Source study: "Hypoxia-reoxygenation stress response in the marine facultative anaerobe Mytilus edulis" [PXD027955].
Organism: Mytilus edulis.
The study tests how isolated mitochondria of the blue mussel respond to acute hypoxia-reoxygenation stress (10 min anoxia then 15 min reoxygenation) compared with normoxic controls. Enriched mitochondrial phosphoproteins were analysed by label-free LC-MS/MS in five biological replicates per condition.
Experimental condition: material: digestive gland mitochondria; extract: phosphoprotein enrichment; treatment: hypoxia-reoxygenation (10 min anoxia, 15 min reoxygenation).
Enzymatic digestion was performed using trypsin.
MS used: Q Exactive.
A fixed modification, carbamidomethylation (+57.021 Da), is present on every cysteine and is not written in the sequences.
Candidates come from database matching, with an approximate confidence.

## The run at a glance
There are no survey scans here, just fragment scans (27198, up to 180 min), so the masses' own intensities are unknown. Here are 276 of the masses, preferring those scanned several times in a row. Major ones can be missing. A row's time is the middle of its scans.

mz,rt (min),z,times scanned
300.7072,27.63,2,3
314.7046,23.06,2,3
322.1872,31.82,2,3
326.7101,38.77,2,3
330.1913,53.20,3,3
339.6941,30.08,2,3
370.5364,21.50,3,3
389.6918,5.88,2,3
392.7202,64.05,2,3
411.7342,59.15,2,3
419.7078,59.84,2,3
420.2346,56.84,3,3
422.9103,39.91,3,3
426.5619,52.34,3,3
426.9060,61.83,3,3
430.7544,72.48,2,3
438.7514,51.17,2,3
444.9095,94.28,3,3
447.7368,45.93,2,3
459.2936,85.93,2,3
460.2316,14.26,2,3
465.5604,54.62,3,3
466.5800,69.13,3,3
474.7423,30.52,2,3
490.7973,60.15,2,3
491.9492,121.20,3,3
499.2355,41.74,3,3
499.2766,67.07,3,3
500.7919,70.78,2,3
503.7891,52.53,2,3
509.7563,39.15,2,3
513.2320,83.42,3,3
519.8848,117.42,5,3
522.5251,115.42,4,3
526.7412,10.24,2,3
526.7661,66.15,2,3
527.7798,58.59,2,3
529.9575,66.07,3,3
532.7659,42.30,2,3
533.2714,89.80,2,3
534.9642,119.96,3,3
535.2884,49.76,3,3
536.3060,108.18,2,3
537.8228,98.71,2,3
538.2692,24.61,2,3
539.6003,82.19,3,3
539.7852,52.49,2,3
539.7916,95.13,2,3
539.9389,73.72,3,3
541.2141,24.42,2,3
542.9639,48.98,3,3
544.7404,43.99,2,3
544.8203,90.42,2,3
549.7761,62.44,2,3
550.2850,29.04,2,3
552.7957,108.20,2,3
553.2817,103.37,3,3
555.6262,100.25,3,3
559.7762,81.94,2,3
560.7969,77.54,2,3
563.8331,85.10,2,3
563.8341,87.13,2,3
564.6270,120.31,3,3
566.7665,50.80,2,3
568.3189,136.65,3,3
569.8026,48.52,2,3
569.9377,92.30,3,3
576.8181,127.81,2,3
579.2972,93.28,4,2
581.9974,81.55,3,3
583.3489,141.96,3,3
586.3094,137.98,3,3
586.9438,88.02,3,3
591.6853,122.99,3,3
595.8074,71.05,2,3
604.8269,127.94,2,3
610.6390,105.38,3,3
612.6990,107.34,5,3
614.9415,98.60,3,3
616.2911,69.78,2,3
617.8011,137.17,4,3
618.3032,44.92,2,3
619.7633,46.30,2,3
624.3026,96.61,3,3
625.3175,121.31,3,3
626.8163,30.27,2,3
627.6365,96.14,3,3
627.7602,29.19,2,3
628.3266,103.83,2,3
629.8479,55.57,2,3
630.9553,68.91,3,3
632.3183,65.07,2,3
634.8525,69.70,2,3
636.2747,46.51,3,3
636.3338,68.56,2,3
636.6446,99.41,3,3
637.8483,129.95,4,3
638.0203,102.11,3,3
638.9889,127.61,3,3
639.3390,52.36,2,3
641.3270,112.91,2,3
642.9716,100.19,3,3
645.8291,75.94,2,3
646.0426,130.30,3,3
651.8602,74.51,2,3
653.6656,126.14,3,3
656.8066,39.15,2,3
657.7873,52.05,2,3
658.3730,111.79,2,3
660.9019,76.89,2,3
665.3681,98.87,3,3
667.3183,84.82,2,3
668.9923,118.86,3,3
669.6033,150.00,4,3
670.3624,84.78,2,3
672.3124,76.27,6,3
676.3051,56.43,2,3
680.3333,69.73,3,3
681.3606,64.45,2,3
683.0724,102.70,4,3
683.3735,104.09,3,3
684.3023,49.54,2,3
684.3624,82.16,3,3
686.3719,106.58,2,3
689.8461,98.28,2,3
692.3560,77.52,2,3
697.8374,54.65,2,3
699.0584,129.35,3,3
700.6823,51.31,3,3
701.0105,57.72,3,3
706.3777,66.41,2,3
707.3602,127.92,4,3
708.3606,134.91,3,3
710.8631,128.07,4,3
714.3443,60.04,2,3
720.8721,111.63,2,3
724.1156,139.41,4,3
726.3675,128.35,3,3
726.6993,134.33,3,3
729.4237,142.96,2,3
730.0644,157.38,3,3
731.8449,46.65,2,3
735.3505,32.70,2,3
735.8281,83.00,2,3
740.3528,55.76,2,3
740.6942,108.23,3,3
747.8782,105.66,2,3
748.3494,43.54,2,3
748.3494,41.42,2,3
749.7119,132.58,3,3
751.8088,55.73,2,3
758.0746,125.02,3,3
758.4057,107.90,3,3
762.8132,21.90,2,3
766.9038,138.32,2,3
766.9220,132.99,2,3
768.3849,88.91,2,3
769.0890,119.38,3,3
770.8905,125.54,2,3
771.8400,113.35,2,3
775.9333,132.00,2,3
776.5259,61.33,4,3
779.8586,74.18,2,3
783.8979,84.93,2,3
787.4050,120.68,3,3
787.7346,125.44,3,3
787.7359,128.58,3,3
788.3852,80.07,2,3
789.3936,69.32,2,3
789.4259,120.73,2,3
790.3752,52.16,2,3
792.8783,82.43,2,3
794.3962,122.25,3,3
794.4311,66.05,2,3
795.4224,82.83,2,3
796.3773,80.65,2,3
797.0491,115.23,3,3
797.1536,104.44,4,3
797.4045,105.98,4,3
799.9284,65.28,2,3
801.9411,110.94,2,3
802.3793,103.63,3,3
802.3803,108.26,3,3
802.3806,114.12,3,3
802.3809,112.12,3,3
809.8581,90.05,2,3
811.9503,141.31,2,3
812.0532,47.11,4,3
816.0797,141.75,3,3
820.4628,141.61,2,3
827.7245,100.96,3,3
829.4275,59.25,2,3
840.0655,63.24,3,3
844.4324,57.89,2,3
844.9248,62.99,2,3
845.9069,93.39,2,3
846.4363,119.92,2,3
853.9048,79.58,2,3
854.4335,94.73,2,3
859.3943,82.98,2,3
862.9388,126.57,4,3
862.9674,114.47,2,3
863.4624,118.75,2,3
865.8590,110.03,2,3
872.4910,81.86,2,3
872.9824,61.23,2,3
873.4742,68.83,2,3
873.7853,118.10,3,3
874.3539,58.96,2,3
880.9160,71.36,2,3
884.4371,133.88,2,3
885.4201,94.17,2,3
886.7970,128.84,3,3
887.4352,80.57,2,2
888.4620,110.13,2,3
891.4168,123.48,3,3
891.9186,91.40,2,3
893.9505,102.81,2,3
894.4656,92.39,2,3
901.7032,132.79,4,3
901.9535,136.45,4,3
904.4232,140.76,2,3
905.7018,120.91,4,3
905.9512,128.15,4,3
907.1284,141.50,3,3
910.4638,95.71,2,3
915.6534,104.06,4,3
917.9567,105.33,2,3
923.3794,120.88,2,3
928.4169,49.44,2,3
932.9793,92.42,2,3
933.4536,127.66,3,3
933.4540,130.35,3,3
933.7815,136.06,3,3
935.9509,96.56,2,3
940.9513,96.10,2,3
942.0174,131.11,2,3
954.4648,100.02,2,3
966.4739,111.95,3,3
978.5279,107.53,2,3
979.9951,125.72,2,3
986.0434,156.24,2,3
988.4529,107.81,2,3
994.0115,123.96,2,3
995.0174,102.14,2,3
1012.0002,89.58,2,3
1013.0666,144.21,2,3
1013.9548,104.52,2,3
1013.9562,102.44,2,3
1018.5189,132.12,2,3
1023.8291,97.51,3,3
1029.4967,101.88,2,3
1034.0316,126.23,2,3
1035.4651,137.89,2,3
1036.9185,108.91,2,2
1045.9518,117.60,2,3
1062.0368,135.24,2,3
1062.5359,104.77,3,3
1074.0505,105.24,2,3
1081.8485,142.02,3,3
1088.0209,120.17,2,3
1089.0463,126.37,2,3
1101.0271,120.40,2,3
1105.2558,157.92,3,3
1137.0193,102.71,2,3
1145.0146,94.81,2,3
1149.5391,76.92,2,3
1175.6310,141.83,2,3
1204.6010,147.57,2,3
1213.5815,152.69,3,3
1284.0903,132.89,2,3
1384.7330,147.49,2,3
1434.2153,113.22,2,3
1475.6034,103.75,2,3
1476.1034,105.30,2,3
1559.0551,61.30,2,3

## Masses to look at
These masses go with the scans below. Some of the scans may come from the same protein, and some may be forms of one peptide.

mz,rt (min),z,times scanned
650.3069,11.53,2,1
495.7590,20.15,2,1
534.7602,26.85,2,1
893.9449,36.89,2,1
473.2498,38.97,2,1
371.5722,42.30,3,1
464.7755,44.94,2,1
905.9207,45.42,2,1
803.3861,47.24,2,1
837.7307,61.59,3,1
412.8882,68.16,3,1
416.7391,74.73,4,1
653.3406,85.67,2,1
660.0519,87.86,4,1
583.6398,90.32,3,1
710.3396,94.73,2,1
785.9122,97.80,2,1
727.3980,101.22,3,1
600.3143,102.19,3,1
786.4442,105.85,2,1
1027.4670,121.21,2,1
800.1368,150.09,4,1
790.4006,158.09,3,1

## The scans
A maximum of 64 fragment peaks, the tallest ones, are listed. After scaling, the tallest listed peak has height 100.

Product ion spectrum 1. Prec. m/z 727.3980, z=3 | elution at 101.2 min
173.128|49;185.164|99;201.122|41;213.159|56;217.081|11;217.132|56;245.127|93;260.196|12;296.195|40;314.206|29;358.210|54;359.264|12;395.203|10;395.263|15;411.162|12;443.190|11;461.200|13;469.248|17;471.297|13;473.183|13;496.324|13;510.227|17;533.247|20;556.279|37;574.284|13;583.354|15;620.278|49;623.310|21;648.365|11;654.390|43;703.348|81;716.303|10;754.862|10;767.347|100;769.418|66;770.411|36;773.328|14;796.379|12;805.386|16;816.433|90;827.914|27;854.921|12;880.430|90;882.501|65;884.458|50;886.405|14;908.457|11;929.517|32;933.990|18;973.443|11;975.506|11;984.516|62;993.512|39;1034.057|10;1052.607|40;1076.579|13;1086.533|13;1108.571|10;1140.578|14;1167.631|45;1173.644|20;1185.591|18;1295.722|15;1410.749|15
Match: IVTVLDEDKDGIIDASHVLK (99%)
Fragment assignments: 260.196 -> y2, 359.264 -> y3, 496.324 -> y4, 583.354 -> y5, 654.390 -> y6, 769.418 -> y7, 882.501 -> y8, 1052.607 -> y10, 1167.631 -> y11, 1295.722 -> y12, 648.365 -> y12 2+, 1410.749 -> y13, 827.914 -> y15 2+, 884.458 -> y16 2+, 933.990 -> y17 2+, 984.516 -> y18 2+, 1034.057 -> y19 2+, 213.159 -> b2, 314.206 -> b3, 1185.591 -> b11, 975.506 -> y18-H2O 2+, 296.195 -> b3-H2O, 395.263 -> b4-H2O, 556.279 -> b10-NH3 2+, 185.164 -> a2, 173.128 -> internal-VT-CO, 201.122 -> internal-VT, 395.203 -> internal-ASHV, 411.162 -> internal-DASH, 473.183 -> internal-LDED
Probable co-eluting peptide: SEPFIIFSGGM[Oxidation]PR (2+), giving 217.081 -> b2, 461.200 -> b4, 533.247 -> y5, 574.284 -> b5, 620.278 -> y6, 767.347 -> y7, 880.430 -> y8, 993.512 -> y9, 1140.578 -> y10

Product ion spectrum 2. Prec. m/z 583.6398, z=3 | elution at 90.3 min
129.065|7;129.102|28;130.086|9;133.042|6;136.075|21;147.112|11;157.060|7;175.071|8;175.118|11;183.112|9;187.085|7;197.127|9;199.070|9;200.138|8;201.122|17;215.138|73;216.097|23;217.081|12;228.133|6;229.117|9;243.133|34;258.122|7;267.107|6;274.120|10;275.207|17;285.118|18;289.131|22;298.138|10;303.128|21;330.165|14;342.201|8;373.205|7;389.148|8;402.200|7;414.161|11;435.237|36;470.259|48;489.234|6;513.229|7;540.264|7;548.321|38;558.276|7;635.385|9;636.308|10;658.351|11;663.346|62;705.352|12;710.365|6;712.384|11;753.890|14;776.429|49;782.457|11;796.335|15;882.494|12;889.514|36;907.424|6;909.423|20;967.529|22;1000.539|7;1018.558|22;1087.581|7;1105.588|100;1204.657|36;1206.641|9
Match: LESSQVSELIDLCKK (99%)
Fragment assignments: 147.112 -> y1, 275.207 -> y2, 435.237 -> y3, 548.321 -> y4, 663.346 -> y5, 776.429 -> y6, 889.514 -> y7, 1018.558 -> y8, 1105.588 -> y9, 1204.657 -> y10, 753.890 -> y13 2+, 243.133 -> b2, 330.165 -> b3, 129.102 -> y1-H2O, 130.086 -> y1-NH3, 1000.539 -> y8-H2O, 1087.581 -> y9-H2O, 658.351 -> y11-NH3 2+, 215.138 -> a2, 157.060 -> internal-SS-H2O, 175.071 -> internal-SS, 199.070 -> internal-ES-H2O, 200.138 -> internal-QV-CO, 201.122 -> internal-ID-CO, 216.097 -> internal-SQ, 217.081 -> internal-ES, 228.133 -> internal-QV, 229.117 -> internal-ID, 274.120 -> internal-LC, 285.118 -> internal-SSQ-H2O, 289.131 -> internal-CK, 303.128 -> internal-SSQ, 342.201 -> internal-LID, 389.148 -> internal-DLC, 402.200 -> internal-SSQV, 133.042 -> imm(C(cam))

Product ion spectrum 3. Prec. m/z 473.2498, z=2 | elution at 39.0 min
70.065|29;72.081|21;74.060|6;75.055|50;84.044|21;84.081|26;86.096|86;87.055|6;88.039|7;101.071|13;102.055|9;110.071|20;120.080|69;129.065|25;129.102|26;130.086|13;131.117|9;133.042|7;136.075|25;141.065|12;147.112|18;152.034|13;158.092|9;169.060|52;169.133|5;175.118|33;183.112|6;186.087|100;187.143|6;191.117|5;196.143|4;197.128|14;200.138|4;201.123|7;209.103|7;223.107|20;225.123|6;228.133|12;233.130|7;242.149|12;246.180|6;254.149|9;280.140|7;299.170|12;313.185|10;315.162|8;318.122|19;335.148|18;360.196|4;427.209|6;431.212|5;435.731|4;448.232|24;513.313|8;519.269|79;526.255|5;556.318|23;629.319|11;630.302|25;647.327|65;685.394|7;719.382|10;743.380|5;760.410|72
Match: GQLQALCR (99%)
Fragment assignments: 175.118 -> y1, 335.148 -> y2, 448.232 -> y3, 519.269 -> y4, 647.327 -> y5, 760.410 -> y6, 186.087 -> b2, 299.170 -> b3, 318.122 -> y2-NH3, 630.302 -> y5-NH3, 743.380 -> y6-NH3, 169.060 -> b2-NH3, 158.092 -> a2, 242.149 -> internal-QL, 313.185 -> internal-LQA, 84.044 -> imm(Q-NH3), 86.096 -> imm(L/I), 101.071 -> imm(Q), 133.042 -> imm(C(cam))

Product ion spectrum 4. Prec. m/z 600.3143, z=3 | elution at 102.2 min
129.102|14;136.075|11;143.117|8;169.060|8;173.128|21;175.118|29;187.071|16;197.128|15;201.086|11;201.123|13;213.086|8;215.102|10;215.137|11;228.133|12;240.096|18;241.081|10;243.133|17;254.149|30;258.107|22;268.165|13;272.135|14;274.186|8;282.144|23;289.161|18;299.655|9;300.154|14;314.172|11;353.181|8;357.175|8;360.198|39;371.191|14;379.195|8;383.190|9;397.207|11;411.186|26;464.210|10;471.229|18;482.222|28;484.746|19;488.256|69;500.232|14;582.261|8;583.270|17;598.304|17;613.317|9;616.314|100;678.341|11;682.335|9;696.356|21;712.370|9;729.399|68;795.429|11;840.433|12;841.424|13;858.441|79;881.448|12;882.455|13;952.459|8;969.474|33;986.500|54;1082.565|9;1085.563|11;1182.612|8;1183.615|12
Match: EGIEALTVQELQQANR (99%)
Fragment assignments: 175.118 -> y1, 289.161 -> y2, 360.198 -> y3, 488.256 -> y4, 616.314 -> y5, 729.399 -> y6, 858.441 -> y7, 986.500 -> y8, 1085.563 -> y9, 187.071 -> b2, 300.154 -> b3, 500.232 -> b5, 613.317 -> b6, 1183.615 -> b11, 272.135 -> y2-NH3, 471.229 -> y4-NH3, 712.370 -> y6-NH3, 840.433 -> y7-H2O, 969.474 -> y8-NH3, 484.746 -> y8-H2O 2+, 169.060 -> b2-H2O, 282.144 -> b3-H2O, 411.186 -> b4-H2O, 482.222 -> b5-H2O, 696.356 -> b7-H2O, 795.429 -> b8-H2O, 173.128 -> internal-TV-CO, 197.128 -> internal-LT-H2O, 201.086 -> internal-EA, 201.123 -> internal-TV, 215.137 -> internal-LT, 228.133 -> internal-VQ, 240.096 -> internal-QE-H2O, 243.133 -> internal-IE, 258.107 -> internal-QE, 314.172 -> internal-IEA, 353.181 -> internal-QEL-H2O, 357.175 -> internal-VQE, 371.191 -> internal-QEL

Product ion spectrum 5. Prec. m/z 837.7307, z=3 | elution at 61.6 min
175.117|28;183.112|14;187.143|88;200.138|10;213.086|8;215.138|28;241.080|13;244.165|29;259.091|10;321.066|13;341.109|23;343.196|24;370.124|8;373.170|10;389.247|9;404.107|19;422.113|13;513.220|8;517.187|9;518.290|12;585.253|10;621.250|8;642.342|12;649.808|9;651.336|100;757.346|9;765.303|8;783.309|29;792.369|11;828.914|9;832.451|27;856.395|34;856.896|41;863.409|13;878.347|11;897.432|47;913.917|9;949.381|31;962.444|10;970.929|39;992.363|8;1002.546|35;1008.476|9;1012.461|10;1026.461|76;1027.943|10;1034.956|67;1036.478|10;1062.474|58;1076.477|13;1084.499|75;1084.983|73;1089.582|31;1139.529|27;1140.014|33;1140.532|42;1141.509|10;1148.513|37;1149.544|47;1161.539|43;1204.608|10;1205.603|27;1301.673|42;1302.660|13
Match: TLQVQNDQASQREDSYEETIR picked at isotope +1 (99%)
Fragment assignments: 175.117 -> y1, 389.247 -> y3, 518.290 -> y4, 897.432 -> y7, 1012.461 -> y8, 1141.509 -> y9, 792.369 -> y13 2+, 856.395 -> y14 2+, 913.917 -> y15 2+, 970.929 -> y16 2+, 1034.956 -> y17 2+, 1084.499 -> y18 2+, 1148.513 -> y19 2+, 215.138 -> b2, 343.196 -> b3, 1026.461 -> y17-NH3 2+, 1139.529 -> y19-H2O 2+, 1140.014 -> y19-NH3 2+, 187.143 -> a2, 241.080 -> internal-EE-H2O, 259.091 -> internal-EE, 856.896 -> y14 2+ iso1

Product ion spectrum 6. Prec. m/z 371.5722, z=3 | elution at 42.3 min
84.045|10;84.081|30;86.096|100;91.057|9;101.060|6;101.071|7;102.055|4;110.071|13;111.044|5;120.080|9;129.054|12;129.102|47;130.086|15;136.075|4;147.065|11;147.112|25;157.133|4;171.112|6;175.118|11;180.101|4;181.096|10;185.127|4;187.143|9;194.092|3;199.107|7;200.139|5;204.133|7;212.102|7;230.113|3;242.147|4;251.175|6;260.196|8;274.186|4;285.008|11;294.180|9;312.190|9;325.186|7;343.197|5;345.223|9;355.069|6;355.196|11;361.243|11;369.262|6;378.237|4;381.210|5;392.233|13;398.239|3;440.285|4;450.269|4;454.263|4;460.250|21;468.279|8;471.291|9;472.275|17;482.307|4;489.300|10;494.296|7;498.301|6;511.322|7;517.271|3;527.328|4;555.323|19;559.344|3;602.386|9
Match: AKPTLLQTIK (99%)
Fragment assignments: 147.112 -> y1, 260.196 -> y2, 361.243 -> y3, 489.300 -> y4, 602.386 -> y5, 200.139 -> b2, 398.239 -> b4, 511.322 -> b5, 129.102 -> y1-H2O, 130.086 -> y1-NH3, 471.291 -> y4-H2O, 472.275 -> y4-NH3, 381.210 -> b4-NH3, 494.296 -> b5-NH3, 294.180 -> internal-PTL-H2O, 312.190 -> internal-PTL, 325.186 -> internal-LQT-H2O, 343.197 -> internal-LQT, 440.285 -> internal-KPTL, 84.045 -> imm(Q-NH3), 84.081 -> imm(K-NH3), 86.096 -> imm(L/I), 101.071 -> imm(Q)

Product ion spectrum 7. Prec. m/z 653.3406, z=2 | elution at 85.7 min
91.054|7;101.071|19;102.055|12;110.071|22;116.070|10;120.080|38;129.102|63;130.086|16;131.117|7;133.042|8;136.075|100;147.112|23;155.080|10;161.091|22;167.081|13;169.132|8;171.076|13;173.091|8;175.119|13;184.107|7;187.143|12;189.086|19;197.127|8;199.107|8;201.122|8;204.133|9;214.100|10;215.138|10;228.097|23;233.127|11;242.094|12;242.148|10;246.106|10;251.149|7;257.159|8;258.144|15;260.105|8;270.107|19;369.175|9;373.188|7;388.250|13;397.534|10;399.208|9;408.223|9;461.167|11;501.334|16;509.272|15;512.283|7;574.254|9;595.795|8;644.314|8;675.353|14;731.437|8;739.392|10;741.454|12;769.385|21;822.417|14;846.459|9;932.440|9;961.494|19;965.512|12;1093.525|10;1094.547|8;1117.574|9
Match: TSGVDDMVLLQK (99%)
Fragment assignments: 147.112 -> y1, 388.250 -> y3, 501.334 -> y4, 731.437 -> y6, 846.459 -> y7, 961.494 -> y8, 1117.574 -> y10, 189.086 -> b2, 246.106 -> b3, 129.102 -> y1-H2O, 130.086 -> y1-NH3, 257.159 -> y2-H2O, 258.144 -> y2-NH3, 171.076 -> b2-H2O, 228.097 -> b3-H2O, 161.091 -> a2, 461.167 -> internal-VDDM, 101.071 -> imm(Q)

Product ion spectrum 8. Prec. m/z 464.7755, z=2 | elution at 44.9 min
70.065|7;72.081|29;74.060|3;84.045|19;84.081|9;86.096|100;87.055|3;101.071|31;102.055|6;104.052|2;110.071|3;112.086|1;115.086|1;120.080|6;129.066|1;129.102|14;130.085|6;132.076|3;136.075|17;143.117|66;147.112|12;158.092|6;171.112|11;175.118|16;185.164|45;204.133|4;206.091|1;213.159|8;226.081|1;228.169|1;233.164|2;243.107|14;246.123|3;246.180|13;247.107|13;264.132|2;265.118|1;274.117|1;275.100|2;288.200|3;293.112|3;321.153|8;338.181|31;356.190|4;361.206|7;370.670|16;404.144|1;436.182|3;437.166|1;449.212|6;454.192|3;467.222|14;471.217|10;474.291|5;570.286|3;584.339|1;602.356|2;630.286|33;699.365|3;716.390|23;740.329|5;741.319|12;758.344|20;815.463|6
Match: LVNQLDVK (99%)
Fragment assignments: 147.112 -> y1, 246.180 -> y2, 361.206 -> y3, 474.291 -> y4, 716.390 -> y6, 815.463 -> y7, 213.159 -> b2, 129.102 -> y1-H2O, 130.085 -> y1-NH3, 228.169 -> y2-H2O, 584.339 -> y5-H2O, 699.365 -> y6-NH3, 185.164 -> a2, 356.190 -> internal-NQL, 471.217 -> internal-NQLD, 72.081 -> imm(V), 84.045 -> imm(Q-NH3), 84.081 -> imm(K-NH3), 86.096 -> imm(L/I), 87.055 -> imm(N), 101.071 -> imm(Q)

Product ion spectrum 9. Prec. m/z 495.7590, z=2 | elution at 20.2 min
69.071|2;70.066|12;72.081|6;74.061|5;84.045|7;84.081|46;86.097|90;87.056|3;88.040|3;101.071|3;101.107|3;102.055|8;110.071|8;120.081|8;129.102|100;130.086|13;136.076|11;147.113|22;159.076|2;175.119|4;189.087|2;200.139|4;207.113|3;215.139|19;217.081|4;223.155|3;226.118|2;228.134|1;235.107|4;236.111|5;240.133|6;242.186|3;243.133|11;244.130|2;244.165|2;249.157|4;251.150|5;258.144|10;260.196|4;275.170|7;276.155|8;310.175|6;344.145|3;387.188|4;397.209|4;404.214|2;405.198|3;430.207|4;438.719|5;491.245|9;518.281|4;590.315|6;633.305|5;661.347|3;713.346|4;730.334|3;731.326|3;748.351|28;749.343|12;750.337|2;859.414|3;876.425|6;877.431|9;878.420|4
Match: IESAVSEGAK (99%)
Fragment assignments: 147.113 -> y1, 275.170 -> y3, 404.214 -> y4, 491.245 -> y5, 590.315 -> y6, 661.347 -> y7, 877.431 -> y9, 243.133 -> b2, 129.102 -> y1-H2O, 130.086 -> y1-NH3, 200.139 -> y2-H2O, 258.144 -> y3-NH3, 387.188 -> y4-NH3, 859.414 -> y9-H2O, 430.207 -> y9-H2O 2+, 215.139 -> a2, 72.081 -> imm(V), 84.045 -> imm(E-H2O), 84.081 -> imm(K-NH3), 86.097 -> imm(L/I), 101.107 -> imm(K), 102.055 -> imm(E)

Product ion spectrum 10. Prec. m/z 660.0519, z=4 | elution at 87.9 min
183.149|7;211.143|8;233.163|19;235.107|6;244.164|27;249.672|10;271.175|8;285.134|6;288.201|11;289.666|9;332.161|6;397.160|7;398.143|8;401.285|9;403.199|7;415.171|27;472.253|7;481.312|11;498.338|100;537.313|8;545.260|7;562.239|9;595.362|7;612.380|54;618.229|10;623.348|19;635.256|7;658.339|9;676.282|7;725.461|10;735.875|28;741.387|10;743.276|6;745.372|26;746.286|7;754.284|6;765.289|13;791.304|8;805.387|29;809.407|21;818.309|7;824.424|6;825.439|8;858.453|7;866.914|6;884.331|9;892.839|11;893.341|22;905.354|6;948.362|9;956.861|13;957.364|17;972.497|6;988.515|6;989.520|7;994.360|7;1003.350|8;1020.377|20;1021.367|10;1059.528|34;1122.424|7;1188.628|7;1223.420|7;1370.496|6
Match: YNHFNDGGDFGCREDQINPLLR (99%)
Fragment assignments: 288.201 -> y2, 401.285 -> y3, 498.338 -> y4, 249.672 -> y4 2+, 612.380 -> y5, 725.461 -> y6, 735.875 -> y12 2+, 809.407 -> y13 2+, 866.914 -> y14 2+, 415.171 -> b3, 562.239 -> b4, 676.282 -> b5, 791.304 -> b6, 905.354 -> b8, 1020.377 -> b9, 892.839 -> b15 2+, 956.861 -> b16 2+, 271.175 -> y2-NH3, 481.312 -> y4-NH3, 397.160 -> b3-H2O, 398.143 -> b3-NH3, 1003.350 -> b9-NH3, 183.149 -> internal-PL-CO, 211.143 -> internal-PL, 285.134 -> internal-HF, 893.341 -> b15 2+ iso1, 957.364 -> b16 2+ iso1

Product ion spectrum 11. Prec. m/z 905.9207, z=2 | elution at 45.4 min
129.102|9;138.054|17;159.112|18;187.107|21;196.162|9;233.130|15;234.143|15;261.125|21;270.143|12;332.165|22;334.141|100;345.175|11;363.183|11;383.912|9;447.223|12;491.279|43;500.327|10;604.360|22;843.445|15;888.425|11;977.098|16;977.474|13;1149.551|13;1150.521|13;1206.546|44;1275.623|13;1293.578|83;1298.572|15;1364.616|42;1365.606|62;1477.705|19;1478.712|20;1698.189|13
Match: SVM[Oxidation]LASGGDEEDIKESK (99%)
Fragment assignments: 234.143 -> y2, 363.183 -> y3, 491.279 -> y4, 604.360 -> y5, 977.474 -> y8, 1206.546 -> y11, 1293.578 -> y12, 1364.616 -> y13, 1477.705 -> y14, 187.107 -> b2, 334.141 -> b3, 447.223 -> b4, 129.102 -> y1-H2O, 345.175 -> y3-H2O, 270.143 -> b3-CH4SO, 159.112 -> a2, 233.130 -> internal-M[Oxidation]L-CO, 261.125 -> internal-M[Oxidation]L, 332.165 -> internal-M[Oxidation]LA, 1478.712 -> y14 iso1

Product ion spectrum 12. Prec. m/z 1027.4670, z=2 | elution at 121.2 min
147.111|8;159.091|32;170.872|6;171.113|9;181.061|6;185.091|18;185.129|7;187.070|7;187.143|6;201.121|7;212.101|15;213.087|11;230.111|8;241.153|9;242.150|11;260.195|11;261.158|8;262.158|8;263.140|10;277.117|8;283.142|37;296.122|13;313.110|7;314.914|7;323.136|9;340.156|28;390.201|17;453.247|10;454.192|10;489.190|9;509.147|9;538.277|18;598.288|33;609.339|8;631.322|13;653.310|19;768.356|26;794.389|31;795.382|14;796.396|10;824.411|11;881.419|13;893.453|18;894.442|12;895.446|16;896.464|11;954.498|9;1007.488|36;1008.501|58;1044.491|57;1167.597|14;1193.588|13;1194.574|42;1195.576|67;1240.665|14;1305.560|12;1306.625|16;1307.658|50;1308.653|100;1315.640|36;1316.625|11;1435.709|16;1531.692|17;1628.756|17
Match: FYDPSEGTIYLDDYDLK (99%)
Fragment assignments: 147.111 -> y1, 260.195 -> y2, 538.277 -> y4, 653.310 -> y5, 768.356 -> y6, 881.419 -> y7, 1044.491 -> y8, 1315.640 -> y11, 1531.692 -> y13, 1628.756 -> y14, 283.142 -> a2, 509.147 -> internal-DDYD

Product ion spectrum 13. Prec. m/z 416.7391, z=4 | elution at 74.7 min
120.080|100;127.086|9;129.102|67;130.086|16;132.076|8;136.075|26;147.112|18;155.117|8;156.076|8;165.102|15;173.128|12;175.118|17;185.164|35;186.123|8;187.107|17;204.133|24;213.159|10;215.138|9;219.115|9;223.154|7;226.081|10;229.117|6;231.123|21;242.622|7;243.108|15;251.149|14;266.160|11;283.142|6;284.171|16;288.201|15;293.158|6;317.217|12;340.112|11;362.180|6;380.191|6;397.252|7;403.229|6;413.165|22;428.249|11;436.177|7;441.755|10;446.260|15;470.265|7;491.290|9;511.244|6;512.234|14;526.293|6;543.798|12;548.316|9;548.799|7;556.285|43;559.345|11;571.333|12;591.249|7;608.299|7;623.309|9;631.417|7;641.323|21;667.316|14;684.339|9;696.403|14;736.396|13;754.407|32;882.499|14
Match: LVNQLDVKLDELHK (99%)
Fragment assignments: 147.112 -> y1, 284.171 -> y2, 397.252 -> y3, 526.293 -> y4, 641.323 -> y5, 754.407 -> y6, 882.499 -> y7, 441.755 -> y7 2+, 491.290 -> y8 2+, 548.799 -> y9 2+, 213.159 -> b2, 129.102 -> y1-H2O, 130.086 -> y1-NH3, 266.160 -> y2-H2O, 623.309 -> y5-H2O, 736.396 -> y6-H2O, 185.164 -> a2, 362.180 -> internal-ELH-H2O, 380.191 -> internal-ELH

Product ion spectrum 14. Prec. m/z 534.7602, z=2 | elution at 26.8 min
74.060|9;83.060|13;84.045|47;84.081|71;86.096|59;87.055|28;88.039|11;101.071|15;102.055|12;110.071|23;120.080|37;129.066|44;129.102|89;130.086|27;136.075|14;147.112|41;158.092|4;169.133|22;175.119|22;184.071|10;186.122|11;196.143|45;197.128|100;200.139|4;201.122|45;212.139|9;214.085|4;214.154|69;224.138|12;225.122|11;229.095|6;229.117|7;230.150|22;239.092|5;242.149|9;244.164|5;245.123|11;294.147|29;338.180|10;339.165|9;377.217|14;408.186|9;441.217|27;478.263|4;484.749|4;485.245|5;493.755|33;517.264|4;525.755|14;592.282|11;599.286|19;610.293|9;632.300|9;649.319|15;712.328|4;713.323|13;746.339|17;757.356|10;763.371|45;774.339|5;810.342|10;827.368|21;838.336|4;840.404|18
Match: QINNGTFM[Oxidation]K (99%)
Fragment assignments: 147.112 -> y1, 294.147 -> y2, 441.217 -> y3, 599.286 -> y5, 713.323 -> y6, 827.368 -> y7, 242.149 -> b2, 129.102 -> y1-H2O, 130.086 -> y1-NH3, 230.150 -> y2-CH4SO, 377.217 -> y3-CH4SO, 478.263 -> y4-CH4SO, 763.371 -> y7-CH4SO, 810.342 -> y7-NH3, 224.138 -> b2-H2O, 225.122 -> b2-NH3, 338.180 -> b3-H2O, 339.165 -> b3-NH3, 610.293 -> b6-H2O, 757.356 -> b7-H2O, 101.071 -> a1, 214.154 -> a2, 525.755 -> parent-H2O 2+, 74.060 -> imm(T), 84.045 -> imm(Q-NH3), 84.081 -> imm(K-NH3), 86.096 -> imm(L/I), 87.055 -> imm(N), 120.080 -> imm(F)

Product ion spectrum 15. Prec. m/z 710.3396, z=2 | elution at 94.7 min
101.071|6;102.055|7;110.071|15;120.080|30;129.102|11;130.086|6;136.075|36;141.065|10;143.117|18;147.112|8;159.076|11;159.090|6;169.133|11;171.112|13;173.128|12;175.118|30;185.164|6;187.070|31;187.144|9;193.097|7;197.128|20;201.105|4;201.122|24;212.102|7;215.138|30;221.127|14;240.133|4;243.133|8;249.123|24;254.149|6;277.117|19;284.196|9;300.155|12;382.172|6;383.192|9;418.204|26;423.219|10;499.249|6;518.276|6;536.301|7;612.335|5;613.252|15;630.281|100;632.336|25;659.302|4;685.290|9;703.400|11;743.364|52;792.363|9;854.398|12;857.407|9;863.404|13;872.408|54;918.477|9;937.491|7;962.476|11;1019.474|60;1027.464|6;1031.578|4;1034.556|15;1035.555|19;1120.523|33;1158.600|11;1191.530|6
Match: GELTFELPDNER (99%)
Fragment assignments: 175.118 -> y1, 418.204 -> y3, 630.281 -> y5, 743.364 -> y6, 872.408 -> y7, 1019.474 -> y8, 1120.523 -> y9, 187.070 -> b2, 300.155 -> b3, 613.252 -> y5-NH3, 854.398 -> y7-H2O, 383.192 -> b4-H2O, 659.302 -> b6-H2O, 159.076 -> a2, 187.144 -> internal-LT-CO, 197.128 -> internal-LT-H2O, 215.138 -> internal-LT, 221.127 -> internal-TF-CO, 243.133 -> internal-EL, 249.123 -> internal-TF, 277.117 -> internal-FE, 102.055 -> imm(E), 120.080 -> imm(F)

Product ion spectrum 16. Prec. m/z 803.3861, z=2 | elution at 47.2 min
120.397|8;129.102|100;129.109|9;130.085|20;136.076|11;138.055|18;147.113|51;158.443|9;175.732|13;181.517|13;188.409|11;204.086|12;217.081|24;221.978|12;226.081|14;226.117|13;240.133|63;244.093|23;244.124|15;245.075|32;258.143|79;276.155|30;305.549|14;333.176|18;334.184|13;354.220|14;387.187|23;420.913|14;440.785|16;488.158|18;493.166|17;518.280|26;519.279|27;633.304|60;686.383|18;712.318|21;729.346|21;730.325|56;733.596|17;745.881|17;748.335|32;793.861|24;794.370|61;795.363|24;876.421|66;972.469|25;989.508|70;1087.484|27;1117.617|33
Match: DENEKLKDDLEEK picked at isotope +1 (99%)
Fragment assignments: 147.113 -> y1, 276.155 -> y2, 518.280 -> y4, 633.304 -> y5, 748.335 -> y6, 876.421 -> y7, 989.508 -> y8, 1117.617 -> y9, 245.075 -> b2, 488.158 -> b4, 729.346 -> b6, 972.469 -> b8, 1087.484 -> b9, 129.102 -> y1-H2O, 130.085 -> y1-NH3, 258.143 -> y2-H2O, 387.187 -> y3-H2O, 730.325 -> y6-H2O, 712.318 -> b6-NH3, 217.081 -> a2, 794.370 -> parent-NH3 2+, 226.081 -> internal-EN-H2O, 244.093 -> internal-EN, 519.279 -> y4 iso1

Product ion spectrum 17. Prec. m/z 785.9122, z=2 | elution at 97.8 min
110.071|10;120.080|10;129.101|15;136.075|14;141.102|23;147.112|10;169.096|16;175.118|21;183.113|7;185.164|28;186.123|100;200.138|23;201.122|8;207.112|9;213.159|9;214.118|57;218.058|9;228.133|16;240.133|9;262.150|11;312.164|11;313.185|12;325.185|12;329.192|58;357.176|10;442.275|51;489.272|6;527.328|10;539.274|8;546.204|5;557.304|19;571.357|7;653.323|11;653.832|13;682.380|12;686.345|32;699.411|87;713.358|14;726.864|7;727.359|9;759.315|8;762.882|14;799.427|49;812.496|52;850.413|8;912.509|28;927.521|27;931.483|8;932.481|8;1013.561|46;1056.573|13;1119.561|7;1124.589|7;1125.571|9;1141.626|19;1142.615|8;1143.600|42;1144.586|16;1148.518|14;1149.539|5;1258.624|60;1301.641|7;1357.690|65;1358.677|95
Match: LVGCQTLLEDIPGR (99%)
Fragment assignments: 175.118 -> y1, 329.192 -> y3, 442.275 -> y4, 557.304 -> y5, 686.345 -> y6, 799.427 -> y7, 912.509 -> y8, 1013.561 -> y9, 1141.626 -> y10, 1301.641 -> y11, 1358.677 -> y12, 213.159 -> b2, 312.164 -> y3-NH3, 1124.589 -> y10-NH3, 185.164 -> a2

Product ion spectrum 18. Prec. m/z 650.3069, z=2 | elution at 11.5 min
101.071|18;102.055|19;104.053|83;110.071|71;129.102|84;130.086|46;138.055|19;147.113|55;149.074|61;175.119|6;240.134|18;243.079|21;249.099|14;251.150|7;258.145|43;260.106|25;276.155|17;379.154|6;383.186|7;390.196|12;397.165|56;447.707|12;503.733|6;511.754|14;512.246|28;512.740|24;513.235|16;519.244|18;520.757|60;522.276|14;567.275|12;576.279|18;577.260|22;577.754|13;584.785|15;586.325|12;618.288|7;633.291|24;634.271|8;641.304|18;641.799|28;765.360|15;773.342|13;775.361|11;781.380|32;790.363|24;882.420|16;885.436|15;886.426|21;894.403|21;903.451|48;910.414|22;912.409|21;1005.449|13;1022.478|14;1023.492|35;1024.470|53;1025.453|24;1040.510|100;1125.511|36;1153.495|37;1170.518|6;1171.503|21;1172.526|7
Match: MQHLRDENEK (99%)
Fragment assignments: 147.113 -> y1, 276.155 -> y2, 390.196 -> y3, 519.244 -> y4, 634.271 -> y5, 790.363 -> y6, 903.451 -> y7, 1040.510 -> y8, 520.757 -> y8 2+, 584.785 -> y9 2+, 260.106 -> b2, 397.165 -> b3, 781.380 -> b6, 910.414 -> b7, 1024.470 -> b8, 512.740 -> b8 2+, 1153.495 -> b9, 577.260 -> b9 2+, 129.102 -> y1-H2O, 130.086 -> y1-NH3, 258.145 -> y2-H2O, 773.342 -> y6-NH3, 885.436 -> y7-H2O, 886.426 -> y7-NH3, 1023.492 -> y8-NH3, 511.754 -> y8-H2O 2+, 512.246 -> y8-NH3 2+, 576.279 -> y9-NH3 2+, 243.079 -> b2-NH3, 379.154 -> b3-H2O, 503.733 -> b8-H2O 2+, 882.420 -> a7, 1125.511 -> a9, 641.304 -> parent-H2O 2+, 641.799 -> parent-NH3 2+, 251.150 -> internal-HL, 522.276 -> internal-HLRD, 101.071 -> imm(Q), 102.055 -> imm(E), 104.053 -> imm(M), 110.071 -> imm(H)

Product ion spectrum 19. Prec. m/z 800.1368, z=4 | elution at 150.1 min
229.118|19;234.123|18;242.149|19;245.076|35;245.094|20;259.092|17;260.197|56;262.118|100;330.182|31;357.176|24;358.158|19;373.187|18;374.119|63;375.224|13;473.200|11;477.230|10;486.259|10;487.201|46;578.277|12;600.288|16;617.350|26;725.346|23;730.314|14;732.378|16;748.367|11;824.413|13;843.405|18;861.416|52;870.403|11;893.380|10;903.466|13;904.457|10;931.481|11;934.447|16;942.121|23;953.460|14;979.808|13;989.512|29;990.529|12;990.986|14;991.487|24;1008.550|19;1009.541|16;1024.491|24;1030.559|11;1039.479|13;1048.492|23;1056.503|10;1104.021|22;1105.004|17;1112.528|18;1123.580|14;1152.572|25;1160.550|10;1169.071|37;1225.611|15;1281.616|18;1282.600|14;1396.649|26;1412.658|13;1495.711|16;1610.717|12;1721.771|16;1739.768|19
Match: FNIDEEILQDLKEDVDEYKEDLEDLK (99%)
Fragment assignments: 260.197 -> y2, 375.224 -> y3, 617.350 -> y5, 732.378 -> y6, 861.416 -> y7, 989.512 -> y8, 1152.572 -> y9, 1281.616 -> y10, 1396.649 -> y11, 1495.711 -> y12, 748.367 -> y12 2+, 1610.717 -> y13, 1739.768 -> y14, 870.403 -> y14 2+, 934.447 -> y15 2+, 990.986 -> y16 2+, 1048.492 -> y17 2+, 1112.528 -> y18 2+, 1225.611 -> y20 2+, 262.118 -> b2, 1105.004 -> b18 2+, 1169.071 -> b19 2+, 486.259 -> y4-H2O, 1721.771 -> y14-H2O, 1039.479 -> y17-H2O 2+, 1104.021 -> y18-NH3 2+, 245.094 -> b2-NH3, 473.200 -> b4-NH3, 730.314 -> b6-H2O, 1160.550 -> b19-NH3 2+, 1282.600 -> b21-NH3 2+, 234.123 -> a2, 229.118 -> internal-ID, 242.149 -> internal-LQ, 245.076 -> internal-DE, 259.092 -> internal-EE, 357.176 -> internal-LQD, 358.158 -> internal-IDE, 374.119 -> internal-DEE, 487.201 -> internal-IDEE, 991.487 -> y16 2+ iso1

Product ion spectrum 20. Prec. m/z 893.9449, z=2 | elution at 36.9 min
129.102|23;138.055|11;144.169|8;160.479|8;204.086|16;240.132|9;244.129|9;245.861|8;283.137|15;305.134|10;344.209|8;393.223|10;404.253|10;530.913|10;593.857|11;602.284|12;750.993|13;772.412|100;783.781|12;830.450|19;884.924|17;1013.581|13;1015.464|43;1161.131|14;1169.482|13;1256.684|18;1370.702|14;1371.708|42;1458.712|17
Match: GDGVSDKDLQPGVDKEK (90%)
Fragment assignments: 404.253 -> y3, 772.412 -> y7, 1013.581 -> y9, 1256.684 -> y11, 1371.708 -> y12, 1015.464 -> b10, 129.102 -> y1-H2O, 884.924 -> parent-H2O 2+, 244.129 -> internal-DK, 283.137 -> internal-QPG

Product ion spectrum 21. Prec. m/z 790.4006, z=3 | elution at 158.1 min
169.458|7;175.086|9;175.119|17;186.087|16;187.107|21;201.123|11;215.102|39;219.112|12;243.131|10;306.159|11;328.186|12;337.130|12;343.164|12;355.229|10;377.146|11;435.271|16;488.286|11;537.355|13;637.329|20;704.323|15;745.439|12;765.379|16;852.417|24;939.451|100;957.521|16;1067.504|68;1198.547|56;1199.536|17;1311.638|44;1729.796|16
Match: DVLFNDIIQLMQSSQSDFLR (99%)
Fragment assignments: 175.119 -> y1, 435.271 -> y3, 637.329 -> y5, 852.417 -> y7, 939.451 -> y8, 1067.504 -> y9, 1198.547 -> y10, 1311.638 -> y11, 215.102 -> b2, 328.186 -> b3, 704.323 -> b6, 187.107 -> a2, 377.146 -> internal-FND

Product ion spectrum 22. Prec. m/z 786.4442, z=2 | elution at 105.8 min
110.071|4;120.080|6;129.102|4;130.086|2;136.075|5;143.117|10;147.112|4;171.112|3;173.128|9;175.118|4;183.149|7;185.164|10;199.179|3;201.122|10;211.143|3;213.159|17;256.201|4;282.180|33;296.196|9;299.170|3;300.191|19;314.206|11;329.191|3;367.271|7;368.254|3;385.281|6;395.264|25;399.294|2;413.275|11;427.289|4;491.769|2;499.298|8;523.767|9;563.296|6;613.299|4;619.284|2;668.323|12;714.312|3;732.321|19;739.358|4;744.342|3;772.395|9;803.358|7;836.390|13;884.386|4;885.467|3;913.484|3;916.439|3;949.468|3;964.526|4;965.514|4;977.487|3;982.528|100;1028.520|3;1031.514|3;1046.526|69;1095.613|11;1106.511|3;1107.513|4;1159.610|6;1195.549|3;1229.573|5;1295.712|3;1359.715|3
Match: VLSIIPIGTDQM[Oxidation]LR (99%)
Fragment assignments: 175.118 -> y1, 563.296 -> y4, 836.390 -> y7, 949.468 -> y8, 1046.526 -> y9, 523.767 -> y9 2+, 1159.610 -> y10, 1359.715 -> y12, 213.159 -> b2, 300.191 -> b3, 413.275 -> b4, 499.298 -> y4-CH4SO, 772.395 -> y7-CH4SO, 982.528 -> y9-CH4SO, 1028.520 -> y9-H2O, 491.769 -> y9-CH4SO 2+, 1095.613 -> y10-CH4SO, 282.180 -> b3-H2O, 395.264 -> b4-H2O, 185.164 -> a2, 385.281 -> a4, 296.196 -> internal-LSI-H2O, 314.206 -> internal-LSI, 427.289 -> internal-LSII

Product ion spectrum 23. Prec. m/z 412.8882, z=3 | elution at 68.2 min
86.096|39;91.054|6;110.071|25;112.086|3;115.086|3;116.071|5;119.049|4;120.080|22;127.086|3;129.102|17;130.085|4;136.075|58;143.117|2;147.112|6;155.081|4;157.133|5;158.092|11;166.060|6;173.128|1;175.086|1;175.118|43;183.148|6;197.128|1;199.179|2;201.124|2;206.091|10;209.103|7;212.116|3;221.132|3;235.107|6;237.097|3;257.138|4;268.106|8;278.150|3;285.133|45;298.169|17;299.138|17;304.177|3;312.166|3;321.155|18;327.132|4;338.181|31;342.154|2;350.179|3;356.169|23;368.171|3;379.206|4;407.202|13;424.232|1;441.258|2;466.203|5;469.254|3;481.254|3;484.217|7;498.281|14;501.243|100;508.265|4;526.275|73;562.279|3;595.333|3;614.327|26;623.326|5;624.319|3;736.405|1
Match: LSHYLSLM[Oxidation]TR (65%)
Fragment assignments: 175.118 -> y1, 736.405 -> y6, 562.279 -> y9 2+, 201.124 -> b2, 338.181 -> b3, 501.243 -> b4, 614.327 -> b5, 158.092 -> y1-NH3, 173.128 -> a2, 86.096 -> imm(L/I), 110.071 -> imm(H), 112.086 -> imm(R-NH3), 136.075 -> imm(Y)

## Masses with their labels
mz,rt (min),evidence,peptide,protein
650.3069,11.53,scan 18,MQHLRDENEK,Tropomyosin (A0A8S3V3P1)
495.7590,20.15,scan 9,IESAVSEGAK,protein kinase C (A0A8S3QU17)
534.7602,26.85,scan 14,QINNGTFM[Oxidation]K,Large ribosomal subunit protein uL30 (A0A8S3TYC4)
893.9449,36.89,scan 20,GDGVSDKDLQPGVDKEK,Mitochondrial proton/calcium exchanger protein (A0A8S3T1Q3)
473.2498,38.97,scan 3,GQLQALCR,Mitochondrial proton/calcium exchanger protein (A0A8S3T1Q3)
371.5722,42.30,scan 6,AKPTLLQTIK,Mitochondrial proton/calcium exchanger protein (A0A8S3T1Q3)
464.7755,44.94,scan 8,LVNQLDVK,Mitochondrial proton/calcium exchanger protein (A0A8S3T1Q3)
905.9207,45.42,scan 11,SVM[Oxidation]LASGGDEEDIKESK,Mitochondrial proton/calcium exchanger protein (A0A8S3T1Q3)
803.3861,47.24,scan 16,DENEKLKDDLEEK picked at isotope +1,Tropomyosin (A0A8S3V3P1)
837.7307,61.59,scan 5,TLQVQNDQASQREDSYEETIR picked at isotope +1,Tropomyosin (A0A8S3V3P1)
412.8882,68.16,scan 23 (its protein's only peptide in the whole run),LSHYLSLM[Oxidation]TR (uncertain),"U5 small nuclear ribonucleoprotein 200 kDa helicase (A0A8S3QXN1), if the peptide is right (rests on one peptide)"
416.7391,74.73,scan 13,LVNQLDVKLDELHK,Mitochondrial proton/calcium exchanger protein (A0A8S3T1Q3)
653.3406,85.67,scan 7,TSGVDDMVLLQK,MYO1 (A0A8S3RKM6)
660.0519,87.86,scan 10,YNHFNDGGDFGCREDQINPLLR,Large ribosomal subunit protein uL30 (A0A8S3TYC4)
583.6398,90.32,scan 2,LESSQVSELIDLCKK,Mitochondrial proton/calcium exchanger protein (A0A8S3T1Q3)
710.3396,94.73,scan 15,GELTFELPDNER,TMED7 (A0A8S3UD45)
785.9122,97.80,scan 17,LVGCQTLLEDIPGR,protein kinase C (A0A8S3QU17)
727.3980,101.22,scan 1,IVTVLDEDKDGIIDASHVLK,Mitochondrial proton/calcium exchanger protein (A0A8S3T1Q3)
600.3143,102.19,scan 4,EGIEALTVQELQQANR,Mitochondrial proton/calcium exchanger protein (A0A8S3T1Q3)
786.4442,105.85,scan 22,VLSIIPIGTDQM[Oxidation]LR,Mitochondrial proton/calcium exchanger protein (A0A8S3T1Q3)
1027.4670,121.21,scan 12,FYDPSEGTIYLDDYDLK,Uncharacterized protein (A0A8S3RGM5)
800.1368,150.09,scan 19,FNIDEEILQDLKEDVDEYKEDLEDLK,Mitochondrial proton/calcium exchanger protein (A0A8S3T1Q3)
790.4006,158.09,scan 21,DVLFNDIIQLMQSSQSDFLR,MYO1 (A0A8S3RKM6)

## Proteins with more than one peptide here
- Scans 1, 2, 3, 4, 6, 8, 11, 13, 19, 20 and 22: 11 peptides of Mitochondrial proton/calcium exchanger protein (MEDL_37658, A0A8S3T1Q3). These scans cover residues 126-142, 158-167, 288-309, 329-344, 525-567, 579-592, 658-677 and 689-703 of its 744 residues.
- Scans 5, 16 and 18: 3 peptides of Tropomyosin (MEDL_61074, A0A8S3V3P1). These scans cover residues 17-34 and 216-236 of its 294 residues.
- Scans 7 and 21: 2 peptides of MYO1 (MEDL_23864, A0A8S3RKM6). These scans cover residues 12-23 and 457-476 of its 1043 residues.
- Scans 9 and 17: 2 peptides of protein kinase C (MEDL_14788, A0A8S3QU17). These scans cover residues 118-127 and 222-235 of its 892 residues.
- Scans 10 and 14: 2 peptides of Large ribosomal subunit protein uL30 (MEDL_51395, A0A8S3TYC4). These scans cover residues 111-119 and 219-240 of its 243 residues.